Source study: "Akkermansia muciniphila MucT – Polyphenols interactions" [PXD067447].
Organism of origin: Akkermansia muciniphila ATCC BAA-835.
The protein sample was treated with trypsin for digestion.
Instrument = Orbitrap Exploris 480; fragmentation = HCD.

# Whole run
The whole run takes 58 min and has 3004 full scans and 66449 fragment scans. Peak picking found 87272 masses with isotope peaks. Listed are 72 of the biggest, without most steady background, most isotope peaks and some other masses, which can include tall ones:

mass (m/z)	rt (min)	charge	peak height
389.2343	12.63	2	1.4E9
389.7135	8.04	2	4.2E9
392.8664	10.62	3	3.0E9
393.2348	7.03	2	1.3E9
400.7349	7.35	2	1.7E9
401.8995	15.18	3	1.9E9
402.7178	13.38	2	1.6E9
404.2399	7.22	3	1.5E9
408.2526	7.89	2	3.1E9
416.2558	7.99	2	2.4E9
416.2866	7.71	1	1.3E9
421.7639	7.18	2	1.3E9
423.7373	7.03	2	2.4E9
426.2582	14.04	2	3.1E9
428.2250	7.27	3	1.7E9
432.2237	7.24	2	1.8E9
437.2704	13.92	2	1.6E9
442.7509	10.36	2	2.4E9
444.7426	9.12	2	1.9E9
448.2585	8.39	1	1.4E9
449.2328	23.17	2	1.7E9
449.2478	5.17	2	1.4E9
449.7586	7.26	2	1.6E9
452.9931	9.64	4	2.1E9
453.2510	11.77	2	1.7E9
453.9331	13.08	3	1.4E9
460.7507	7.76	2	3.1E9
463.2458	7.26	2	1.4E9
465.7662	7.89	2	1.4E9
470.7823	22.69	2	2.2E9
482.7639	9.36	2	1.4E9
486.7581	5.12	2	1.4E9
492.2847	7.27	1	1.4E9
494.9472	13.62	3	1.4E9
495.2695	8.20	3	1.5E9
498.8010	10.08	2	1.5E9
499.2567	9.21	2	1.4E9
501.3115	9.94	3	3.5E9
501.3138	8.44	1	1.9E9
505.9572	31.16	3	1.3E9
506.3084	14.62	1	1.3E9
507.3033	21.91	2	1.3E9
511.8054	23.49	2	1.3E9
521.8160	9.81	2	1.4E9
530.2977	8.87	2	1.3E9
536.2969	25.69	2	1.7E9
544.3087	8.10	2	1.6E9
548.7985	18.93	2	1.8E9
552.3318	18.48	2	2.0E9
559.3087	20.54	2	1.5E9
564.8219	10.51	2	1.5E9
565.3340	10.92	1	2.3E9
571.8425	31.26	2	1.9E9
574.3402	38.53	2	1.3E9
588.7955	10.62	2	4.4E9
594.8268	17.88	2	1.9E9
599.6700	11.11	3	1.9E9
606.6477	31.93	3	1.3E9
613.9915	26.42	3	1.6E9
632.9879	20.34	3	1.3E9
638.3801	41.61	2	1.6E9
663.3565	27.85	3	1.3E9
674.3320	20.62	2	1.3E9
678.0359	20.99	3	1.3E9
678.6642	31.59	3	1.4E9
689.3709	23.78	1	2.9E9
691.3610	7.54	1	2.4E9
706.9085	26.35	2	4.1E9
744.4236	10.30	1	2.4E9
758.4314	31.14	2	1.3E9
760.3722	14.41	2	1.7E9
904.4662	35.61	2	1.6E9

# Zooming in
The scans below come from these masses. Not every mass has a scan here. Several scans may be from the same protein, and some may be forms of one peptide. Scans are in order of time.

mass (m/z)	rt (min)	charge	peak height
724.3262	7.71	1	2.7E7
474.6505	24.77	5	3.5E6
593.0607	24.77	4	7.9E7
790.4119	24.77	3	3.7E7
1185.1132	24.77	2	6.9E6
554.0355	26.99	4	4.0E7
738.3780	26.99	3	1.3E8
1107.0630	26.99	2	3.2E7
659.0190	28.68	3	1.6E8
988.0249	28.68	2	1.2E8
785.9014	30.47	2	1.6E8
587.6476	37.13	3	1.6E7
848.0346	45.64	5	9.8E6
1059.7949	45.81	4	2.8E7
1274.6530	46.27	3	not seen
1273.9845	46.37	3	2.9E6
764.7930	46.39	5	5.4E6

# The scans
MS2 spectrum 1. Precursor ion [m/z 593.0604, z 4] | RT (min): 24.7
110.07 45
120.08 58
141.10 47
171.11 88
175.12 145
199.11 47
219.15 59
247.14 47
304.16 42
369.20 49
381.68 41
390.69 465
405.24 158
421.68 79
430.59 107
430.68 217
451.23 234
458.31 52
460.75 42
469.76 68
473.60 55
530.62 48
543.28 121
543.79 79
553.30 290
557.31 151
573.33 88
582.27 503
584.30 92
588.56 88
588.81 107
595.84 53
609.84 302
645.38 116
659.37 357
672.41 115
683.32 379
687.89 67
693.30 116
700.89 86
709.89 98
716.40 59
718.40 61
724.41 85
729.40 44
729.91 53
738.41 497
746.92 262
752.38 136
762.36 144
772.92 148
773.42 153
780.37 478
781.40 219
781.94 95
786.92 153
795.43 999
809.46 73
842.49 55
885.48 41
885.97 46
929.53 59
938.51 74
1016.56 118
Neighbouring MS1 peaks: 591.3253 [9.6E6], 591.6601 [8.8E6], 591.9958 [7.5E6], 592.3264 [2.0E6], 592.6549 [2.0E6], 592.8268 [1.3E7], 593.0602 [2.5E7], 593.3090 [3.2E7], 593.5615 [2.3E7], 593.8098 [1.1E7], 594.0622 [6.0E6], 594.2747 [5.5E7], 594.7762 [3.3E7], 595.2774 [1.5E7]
Interpreted peaks: 175.12 y1, 304.16 y2, 451.23 y3, 582.27 y4, 683.32 y5, 780.37 y6, 390.69 y6 2+, 553.30 b9 2+, 369.20 b9 3+, 609.84 b10 2+, 659.37 b11 2+, 709.89 b12 2+, 473.60 b12 3+, 738.41 b13 2+, 795.43 b14 2+, 530.62 b14 3+, 762.36 y6-H2O, 381.68 y6-H2O 2+, 700.89 b12-H2O 2+, 729.40 b13-H2O 2+, 786.92 b14-NH3 2+, 885.48 b16-H2O 2+, 885.97 b16-NH3 2+, 588.56 p-H2O 4+, 588.81 p-NH3 4+, 171.11 int(PT-CO), 199.11 int(PT), 120.08 imm(F), 729.91 b13-H2O 2+ isotope
Best hit: RFAAYKRPDLVTGNPTMFER
Confidence in the match: confident
Also possible: nothing close
Probable second peptide in the scan: VFEHVDGILR/2 at m/z 592.82, with 247.14 b2, 458.31 y4, 573.33 y5, 672.41 y6, 809.46 y7, 938.51 y8

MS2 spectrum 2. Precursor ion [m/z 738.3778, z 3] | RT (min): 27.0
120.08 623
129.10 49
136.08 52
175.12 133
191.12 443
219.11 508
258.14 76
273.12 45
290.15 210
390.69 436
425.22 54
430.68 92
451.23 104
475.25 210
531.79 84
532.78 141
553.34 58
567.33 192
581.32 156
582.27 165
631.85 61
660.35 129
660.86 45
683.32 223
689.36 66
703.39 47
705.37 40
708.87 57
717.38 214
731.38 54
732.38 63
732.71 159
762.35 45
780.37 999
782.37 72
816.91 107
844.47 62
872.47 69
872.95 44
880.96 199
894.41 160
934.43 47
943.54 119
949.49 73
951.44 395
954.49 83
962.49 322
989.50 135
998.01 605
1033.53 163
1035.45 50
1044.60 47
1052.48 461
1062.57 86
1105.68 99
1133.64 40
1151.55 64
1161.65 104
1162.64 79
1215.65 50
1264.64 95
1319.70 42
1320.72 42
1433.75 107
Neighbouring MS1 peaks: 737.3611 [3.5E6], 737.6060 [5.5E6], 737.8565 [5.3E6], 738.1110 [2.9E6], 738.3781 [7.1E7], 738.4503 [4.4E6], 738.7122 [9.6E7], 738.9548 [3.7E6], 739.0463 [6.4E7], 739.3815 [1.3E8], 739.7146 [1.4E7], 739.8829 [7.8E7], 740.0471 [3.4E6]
Compared with scan 1, this peptide measures about 156.10 Da lighter. Shared peaks include that scan's y1, y3, y4, y5, y6 and y6 2+. Shifted by that mass, divided by the ion's charge: scan 1's b9 2+ to 475.25 (b8 2+ here), b10 2+ to 531.79 (b9 2+ here), b11 2+ to 581.32 (b10 2+ here), b12 2+ to 631.85 (b11 2+ here), b14 2+ to 717.38 (b13 2+ here).
Interpreted peaks: 175.12 y1, 451.23 y3, 582.27 y4, 683.32 y5, 780.37 y6, 390.69 y6 2+, 894.41 y7, 951.44 y8, 1052.48 y9, 1151.55 y10, 1264.64 y11, 816.91 y14 2+, 880.96 y15 2+, 962.49 y16 2+, 998.01 y17 2+, 1033.53 y18 2+, 689.36 y18 3+, 219.11 b2, 290.15 b3, 949.49 b8, 475.25 b8 2+, 1062.57 b9, 531.79 b9 2+, 1161.65 b10, 581.32 b10 2+, 631.85 b11 2+, 1433.75 b13, 717.38 b13 2+, 1035.45 y9-NH3, 989.50 y17-NH3 2+, 708.87 b13-NH3 2+, 872.95 b16-H2O 2+, 191.12 a2, 1133.64 a10, 732.38 p-H2O 3+, 732.71 p-NH3 3+, 258.14 int(VTG), 273.12 int(TGN), 120.08 imm(F), 136.08 imm(Y)
Best hit: FAAYKRPDLVTGNPTMFER
Confidence in the match: confident
Also possible: nothing close

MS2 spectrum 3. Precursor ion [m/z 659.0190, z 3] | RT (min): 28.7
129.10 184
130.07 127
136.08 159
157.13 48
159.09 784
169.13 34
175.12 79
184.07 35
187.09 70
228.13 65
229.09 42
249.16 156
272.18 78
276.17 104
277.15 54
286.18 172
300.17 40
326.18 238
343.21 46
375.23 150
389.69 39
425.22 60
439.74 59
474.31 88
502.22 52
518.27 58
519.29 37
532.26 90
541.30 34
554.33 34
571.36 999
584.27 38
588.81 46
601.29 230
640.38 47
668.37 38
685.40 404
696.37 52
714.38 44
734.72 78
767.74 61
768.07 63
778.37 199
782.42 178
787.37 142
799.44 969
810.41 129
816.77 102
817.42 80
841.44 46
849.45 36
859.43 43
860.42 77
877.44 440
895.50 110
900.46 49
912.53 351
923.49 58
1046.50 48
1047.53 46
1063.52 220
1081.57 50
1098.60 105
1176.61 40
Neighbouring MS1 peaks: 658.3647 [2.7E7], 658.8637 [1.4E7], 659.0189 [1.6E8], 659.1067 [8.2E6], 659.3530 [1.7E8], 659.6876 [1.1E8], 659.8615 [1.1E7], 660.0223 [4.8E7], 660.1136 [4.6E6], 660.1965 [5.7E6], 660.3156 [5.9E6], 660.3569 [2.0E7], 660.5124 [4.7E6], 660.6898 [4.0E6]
Interpreted peaks: 175.12 y1, 276.17 y2, 375.23 y3, 474.31 y4, 571.36 y5, 286.18 y5 2+, 685.40 y6, 343.21 y6 2+, 799.44 y7, 912.53 y8, 1098.60 y9, 277.15 b2, 519.29 b4, 778.37 b7, 389.69 b7 2+, 877.44 b8, 1063.52 b9, 532.26 b9 2+, 1176.61 b10, 588.81 b10 2+, 554.33 y5-NH3, 668.37 y6-NH3, 782.42 y7-NH3, 895.50 y8-NH3, 1081.57 y9-NH3, 541.30 y9-NH3 2+, 859.43 b8-H2O, 860.42 b8-NH3, 1046.50 b9-NH3, 841.44 b15-H2O 2+, 249.16 a2, 849.45 a8, 228.13 int(LN), 229.09 int(NN), 272.18 int(WL-CO), 300.17 int(WL), 136.08 imm(Y), 159.09 imm(W)
Best hit: YLKNGSDVWLNNPVVTR
Confidence in the match: confident
Also possible: nothing close

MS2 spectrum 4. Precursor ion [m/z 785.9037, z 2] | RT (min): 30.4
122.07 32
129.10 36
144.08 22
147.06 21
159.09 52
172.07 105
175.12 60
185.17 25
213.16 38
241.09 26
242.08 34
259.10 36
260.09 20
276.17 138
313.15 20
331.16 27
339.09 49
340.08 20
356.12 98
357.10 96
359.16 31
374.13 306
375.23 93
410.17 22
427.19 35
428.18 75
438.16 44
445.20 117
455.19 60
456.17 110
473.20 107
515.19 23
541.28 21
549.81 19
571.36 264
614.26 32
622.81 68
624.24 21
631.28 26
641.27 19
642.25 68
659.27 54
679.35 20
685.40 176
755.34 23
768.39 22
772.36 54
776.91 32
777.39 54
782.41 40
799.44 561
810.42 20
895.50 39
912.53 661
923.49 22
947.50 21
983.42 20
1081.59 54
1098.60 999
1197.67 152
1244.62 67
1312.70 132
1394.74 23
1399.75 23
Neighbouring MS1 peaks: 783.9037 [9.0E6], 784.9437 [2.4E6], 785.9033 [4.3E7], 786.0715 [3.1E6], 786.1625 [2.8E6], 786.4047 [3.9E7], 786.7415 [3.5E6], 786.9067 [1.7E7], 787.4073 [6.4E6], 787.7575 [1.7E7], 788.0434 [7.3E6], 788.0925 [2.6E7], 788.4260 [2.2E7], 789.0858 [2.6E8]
Relative to scan 3, the neutral mass is about 404.24 Da lighter. Recurring here: scan 3's y1, y2, y3, y5, y6, y7, y8 and y9. Moved by the same mass: scan 3's b7 to 374.13 (b4 here), b8 to 473.20 (b5 here), b10 to 772.36 (b7 here).
Interpreted peaks: 175.12 y1, 276.17 y2, 375.23 y3, 571.36 y5, 685.40 y6, 799.44 y7, 912.53 y8, 1098.60 y9, 549.81 y9 2+, 1197.67 y10, 1312.70 y11, 172.07 b2, 259.10 b3, 374.13 b4, 473.20 b5, 772.36 b7, 782.41 y7-NH3, 895.50 y8-NH3, 1081.59 y9-NH3, 241.09 b3-H2O, 242.08 b3-NH3, 356.12 b4-H2O, 357.10 b4-NH3, 455.19 b5-H2O, 456.17 b5-NH3, 641.27 b6-H2O, 642.25 b6-NH3, 755.34 b7-NH3, 983.42 b9-NH3, 144.08 a2, 445.20 a5, 777.39 p-NH3 2+, 260.09 int(GSD), 359.16 int(GSDV), 159.09 imm(W)
Best hit: NGSDVWLNNPVVTR
Confidence in the match: confident
Also possible: nothing close

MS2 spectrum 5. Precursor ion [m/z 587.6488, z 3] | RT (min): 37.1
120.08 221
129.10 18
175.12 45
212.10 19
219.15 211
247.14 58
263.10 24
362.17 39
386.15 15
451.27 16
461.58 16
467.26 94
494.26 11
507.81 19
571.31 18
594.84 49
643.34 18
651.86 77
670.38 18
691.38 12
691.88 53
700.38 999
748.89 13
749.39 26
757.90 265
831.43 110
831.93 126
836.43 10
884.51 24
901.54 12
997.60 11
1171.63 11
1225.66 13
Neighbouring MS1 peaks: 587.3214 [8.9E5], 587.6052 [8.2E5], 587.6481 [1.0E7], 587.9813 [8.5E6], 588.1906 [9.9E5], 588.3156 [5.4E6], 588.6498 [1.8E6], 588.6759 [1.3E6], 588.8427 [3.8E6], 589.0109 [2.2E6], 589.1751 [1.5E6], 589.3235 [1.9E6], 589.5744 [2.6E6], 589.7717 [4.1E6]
Interpreted peaks: 175.12 y1, 901.54 y7, 451.27 y7 2+, 507.81 y8 2+, 594.84 y9 2+, 651.86 y10 2+, 700.38 y11 2+, 467.26 y11 3+, 757.90 y12 2+, 831.43 y13 2+, 247.14 b2, 362.17 b3, 571.31 y4-NH3, 670.38 y5-NH3, 884.51 y7-NH3, 997.60 y8-NH3, 1171.63 y9-NH3, 643.34 y10-NH3 2+, 691.38 y11-H2O 2+, 691.88 y11-NH3 2+, 748.89 y12-H2O 2+, 749.39 y12-NH3 2+, 219.15 a2, 212.10 int(PN), 263.10 int(FD), 386.15 int(PNC[+71.0371]), 120.08 imm(F), 831.93 y13 2+ isotope
Best hit: VFDPNC[+71.0371]LTIVWARR
Confidence in the match: fairly confident
Also possible: nothing close

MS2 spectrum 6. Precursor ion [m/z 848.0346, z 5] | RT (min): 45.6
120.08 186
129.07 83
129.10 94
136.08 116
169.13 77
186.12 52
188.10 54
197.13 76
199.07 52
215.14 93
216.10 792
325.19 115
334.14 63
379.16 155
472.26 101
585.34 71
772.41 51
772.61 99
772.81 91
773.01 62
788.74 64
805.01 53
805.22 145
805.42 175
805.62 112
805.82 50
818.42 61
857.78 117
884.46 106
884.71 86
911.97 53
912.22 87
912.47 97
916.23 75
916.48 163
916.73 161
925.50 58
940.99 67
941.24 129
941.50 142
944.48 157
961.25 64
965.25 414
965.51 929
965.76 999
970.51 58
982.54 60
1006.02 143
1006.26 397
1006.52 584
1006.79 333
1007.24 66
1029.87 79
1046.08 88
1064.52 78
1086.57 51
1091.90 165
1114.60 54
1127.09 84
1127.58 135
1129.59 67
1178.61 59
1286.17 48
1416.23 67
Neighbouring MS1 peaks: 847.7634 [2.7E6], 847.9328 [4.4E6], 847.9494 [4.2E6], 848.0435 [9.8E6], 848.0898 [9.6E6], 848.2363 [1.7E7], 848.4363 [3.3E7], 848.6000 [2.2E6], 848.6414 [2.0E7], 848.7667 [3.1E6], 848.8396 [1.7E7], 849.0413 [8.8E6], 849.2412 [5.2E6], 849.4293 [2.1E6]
Interpreted peaks: 925.50 y15 2+, 1046.08 y18 2+, 1114.60 y19 2+, 1286.17 y22 2+, 857.78 y22 3+, 1416.23 y24 2+, 944.48 y24 3+, 1029.87 y27 3+, 1129.59 y29 3+, 1178.61 y30 3+, 772.41 y33 5+, 216.10 b2, 379.16 b3, 1091.90 b28 3+, 199.07 b2-NH3, 1064.52 b18-H2O 2+, 188.10 a2, 325.19 int(PVQ), 472.26 int(PVQF), 585.34 int(PVQFI), 120.08 imm(F), 136.08 imm(Y), 772.61 y33 5+ isotope, 772.81 y33 5+ 2nd isotope, 773.01 y33 5+ 3rd isotope
Best hit: TNYPVQFIWAGKPYPMDHGAIEIFNRLNDLTAKYPR
Confidence in the match: fairly confident
Also possible: nothing close

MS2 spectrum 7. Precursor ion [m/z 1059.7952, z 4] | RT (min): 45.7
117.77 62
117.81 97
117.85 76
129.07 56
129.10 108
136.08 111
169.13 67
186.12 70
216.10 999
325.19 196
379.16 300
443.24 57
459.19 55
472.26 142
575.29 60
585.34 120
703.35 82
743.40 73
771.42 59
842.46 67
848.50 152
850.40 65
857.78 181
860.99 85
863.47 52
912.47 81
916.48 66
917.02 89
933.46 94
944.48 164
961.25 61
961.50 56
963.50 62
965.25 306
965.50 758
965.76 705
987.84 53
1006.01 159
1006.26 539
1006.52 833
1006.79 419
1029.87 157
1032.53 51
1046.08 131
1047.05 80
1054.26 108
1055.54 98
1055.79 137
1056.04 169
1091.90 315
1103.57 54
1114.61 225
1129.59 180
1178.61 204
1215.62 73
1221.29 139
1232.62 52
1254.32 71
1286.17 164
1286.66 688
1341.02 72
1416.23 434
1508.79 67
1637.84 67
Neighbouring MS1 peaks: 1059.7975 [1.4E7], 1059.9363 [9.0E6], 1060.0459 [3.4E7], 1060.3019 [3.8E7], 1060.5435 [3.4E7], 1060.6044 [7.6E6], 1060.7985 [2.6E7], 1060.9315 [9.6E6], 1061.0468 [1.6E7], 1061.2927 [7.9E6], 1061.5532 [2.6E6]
The same neutral mass as scan 6, at another charge and at about the same time. The peaks in common include that scan's y19 2+, y22 2+, y22 3+, y24 2+, y24 3+, y27 3+, y29 3+ and y30 3+.
Interpreted peaks: 848.50 y7, 860.99 y14 2+, 1046.08 y18 2+, 1114.61 y19 2+, 743.40 y19 3+, 1286.17 y22 2+, 857.78 y22 3+, 1416.23 y24 2+, 944.48 y24 3+, 1508.79 y26 2+, 1029.87 y27 3+, 1129.59 y29 3+, 1178.61 y30 3+, 1221.29 y31 3+, 1254.32 y32 3+, 1286.66 y33 3+, 965.25 y33 4+, 1341.02 y34 3+, 216.10 b2, 379.16 b3, 575.29 b5, 703.35 b6, 850.40 b7, 963.50 b8, 1091.90 b28 3+, 459.19 b4-NH3, 1055.54 p-NH3 4+, 129.07 int(AG), 186.12 int(GK), 325.19 int(PVQ), 443.24 int(WAGK), 472.26 int(PVQF), 585.34 int(PVQFI), 771.42 int(PVQFIW), 136.08 imm(Y), 965.50 y33 4+ isotope, 965.76 y33 4+ 2nd isotope, 1055.79 p-NH3 4+ isotope, 1056.04 p-NH3 4+ 2nd isotope
Best hit: TNYPVQFIWAGKPYPMDHGAIEIFNRLNDLTAKYPR
Confidence in the match: fairly confident
Also possible: nothing close

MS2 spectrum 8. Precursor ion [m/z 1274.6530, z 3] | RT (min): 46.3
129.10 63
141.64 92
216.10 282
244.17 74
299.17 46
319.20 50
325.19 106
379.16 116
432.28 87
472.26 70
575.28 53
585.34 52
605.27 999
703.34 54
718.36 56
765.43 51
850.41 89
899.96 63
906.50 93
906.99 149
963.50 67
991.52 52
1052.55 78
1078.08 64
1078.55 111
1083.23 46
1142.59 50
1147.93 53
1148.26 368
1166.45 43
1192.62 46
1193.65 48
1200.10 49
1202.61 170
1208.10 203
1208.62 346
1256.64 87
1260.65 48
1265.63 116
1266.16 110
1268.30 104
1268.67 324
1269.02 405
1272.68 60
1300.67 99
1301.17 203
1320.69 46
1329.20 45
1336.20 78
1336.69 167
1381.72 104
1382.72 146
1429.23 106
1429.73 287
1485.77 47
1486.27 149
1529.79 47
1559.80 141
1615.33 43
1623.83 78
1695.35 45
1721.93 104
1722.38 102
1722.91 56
Interpreted peaks: 319.20 y3, 432.28 y4, 1192.62 y10, 906.99 y16 2+, 1078.55 y19 2+, 1208.62 y21 2+, 1301.17 y23 2+, 1336.69 y24 2+, 1429.73 y25 2+, 1486.27 y26 2+, 1559.80 y27 2+, 1623.83 y28 2+, 1148.26 y30 3+, 216.10 b2, 379.16 b3, 575.28 b5, 703.34 b6, 850.41 b7, 963.50 b8, 1695.35 b29 2+, 129.10 y1-H2O, 765.43 y13-H2O 2+, 1200.10 y21-NH3 2+, 1615.33 y28-NH3 2+, 1202.61 b10-H2O, 1485.77 b13-NH3, 1268.30 p-H2O 3+, 325.19 int(PVQ), 472.26 int(PVQF), 585.34 int(PVQFI)
Best hit: TNYPVQFIWAGKPYPMDHGAIEIFNRLN[+0.9840]DLTAK as its M+1 isotope
Confidence in the match: tentative
Also possible: TNYPVQFIWAGKPYPMDHGAIEIFN[+0.9840]RLNDLTAK as its M+1 isotope [tentative]

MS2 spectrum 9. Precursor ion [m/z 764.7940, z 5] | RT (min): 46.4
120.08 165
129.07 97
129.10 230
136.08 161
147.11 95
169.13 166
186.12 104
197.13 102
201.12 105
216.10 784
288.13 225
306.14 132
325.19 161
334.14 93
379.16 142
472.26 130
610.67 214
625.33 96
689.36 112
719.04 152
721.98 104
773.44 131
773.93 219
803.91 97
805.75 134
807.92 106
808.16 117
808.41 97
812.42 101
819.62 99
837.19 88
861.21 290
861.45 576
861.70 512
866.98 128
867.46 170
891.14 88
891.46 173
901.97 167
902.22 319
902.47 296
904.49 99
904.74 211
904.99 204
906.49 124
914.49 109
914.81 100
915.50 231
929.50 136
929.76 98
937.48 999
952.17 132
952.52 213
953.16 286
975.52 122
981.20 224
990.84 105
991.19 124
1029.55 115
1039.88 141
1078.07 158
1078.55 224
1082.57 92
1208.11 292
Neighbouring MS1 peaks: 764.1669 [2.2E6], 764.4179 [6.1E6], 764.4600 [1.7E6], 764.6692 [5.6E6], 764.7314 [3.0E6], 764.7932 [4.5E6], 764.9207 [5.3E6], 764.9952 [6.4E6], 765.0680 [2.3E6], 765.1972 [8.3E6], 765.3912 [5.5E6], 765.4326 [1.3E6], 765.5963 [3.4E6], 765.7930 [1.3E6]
Against scan 6, this peptide measures about 416.20 Da lighter. The peaks in common include that scan's b2 and b3. Shifted by that mass, divided by the ion's charge: scan 6's y19 2+ to 906.49 (y16 2+ here), y22 2+ to 1078.07 (y19 2+ here), y22 3+ to 719.04 (y19 3+ here), y24 2+ to 1208.11 (y21 2+ here), y24 3+ to 805.75 (y21 3+ here).
Interpreted peaks: 147.11 y1, 773.93 y13 2+, 906.49 y16 2+, 1078.07 y19 2+, 719.04 y19 3+, 1208.11 y21 2+, 805.75 y21 3+, 867.46 y23 3+, 891.14 y24 3+, 953.16 y25 3+, 990.84 y26 3+, 1039.88 y27 3+, 1082.57 y28 3+, 216.10 b2, 379.16 b3, 129.10 y1-H2O, 201.12 y2-NH3, 325.19 int(PVQ), 472.26 int(PVQF), 120.08 imm(F), 136.08 imm(Y)
Best hit: TNYPVQFIWAGKPYPMDHGAIEIFNRLNDLTAK
Confidence in the match: fairly confident
Also possible: nothing close

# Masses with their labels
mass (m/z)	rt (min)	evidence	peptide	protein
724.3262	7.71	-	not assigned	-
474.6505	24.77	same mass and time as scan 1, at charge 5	RFAAYKRPDLVTGNPTMFER	Alpha-glucan phosphorylase (B2UMC9)
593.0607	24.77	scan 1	RFAAYKRPDLVTGNPTMFER	Alpha-glucan phosphorylase (B2UMC9)
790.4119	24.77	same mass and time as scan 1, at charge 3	RFAAYKRPDLVTGNPTMFER	Alpha-glucan phosphorylase (B2UMC9)
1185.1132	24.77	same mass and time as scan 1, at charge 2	RFAAYKRPDLVTGNPTMFER	Alpha-glucan phosphorylase (B2UMC9)
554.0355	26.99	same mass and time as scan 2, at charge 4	FAAYKRPDLVTGNPTMFER	Alpha-glucan phosphorylase (B2UMC9)
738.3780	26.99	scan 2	FAAYKRPDLVTGNPTMFER	Alpha-glucan phosphorylase (B2UMC9)
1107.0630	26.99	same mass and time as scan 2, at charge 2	FAAYKRPDLVTGNPTMFER	Alpha-glucan phosphorylase (B2UMC9)
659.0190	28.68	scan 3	YLKNGSDVWLNNPVVTR	Alpha-glucan phosphorylase (B2UMC9)
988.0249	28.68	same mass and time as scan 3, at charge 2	YLKNGSDVWLNNPVVTR	Alpha-glucan phosphorylase (B2UMC9)
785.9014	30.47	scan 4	NGSDVWLNNPVVTR	Alpha-glucan phosphorylase (B2UMC9)
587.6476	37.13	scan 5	VFDPNC[+71.0371]LTIVWARR	Alpha-glucan phosphorylase (B2UMC9)
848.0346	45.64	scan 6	TNYPVQFIWAGKPYPMDHGAIEIFNRLNDLTAKYPR	Alpha-glucan phosphorylase (B2UMC9)
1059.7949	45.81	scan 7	TNYPVQFIWAGKPYPMDHGAIEIFNRLNDLTAKYPR	Alpha-glucan phosphorylase (B2UMC9)
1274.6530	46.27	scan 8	TNYPVQFIWAGKPYPMDHGAIEIFNRLN[+0.9840]DLTAK as its M+1 isotope (uncertain)	Alpha-glucan phosphorylase (B2UMC9)
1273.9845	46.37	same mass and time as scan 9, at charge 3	TNYPVQFIWAGKPYPMDHGAIEIFNRLNDLTAK	Alpha-glucan phosphorylase (B2UMC9)
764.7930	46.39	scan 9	TNYPVQFIWAGKPYPMDHGAIEIFNRLNDLTAK	Alpha-glucan phosphorylase (B2UMC9)

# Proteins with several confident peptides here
- Scans 1, 2, 3, 4, 5, 6, 7, 8 and 9: 7 peptides of Alpha-glucan phosphorylase (Amuc_0235, B2UMC9). These scans cover residues 344-376, 381-416 and 430-446 of its 554 residues.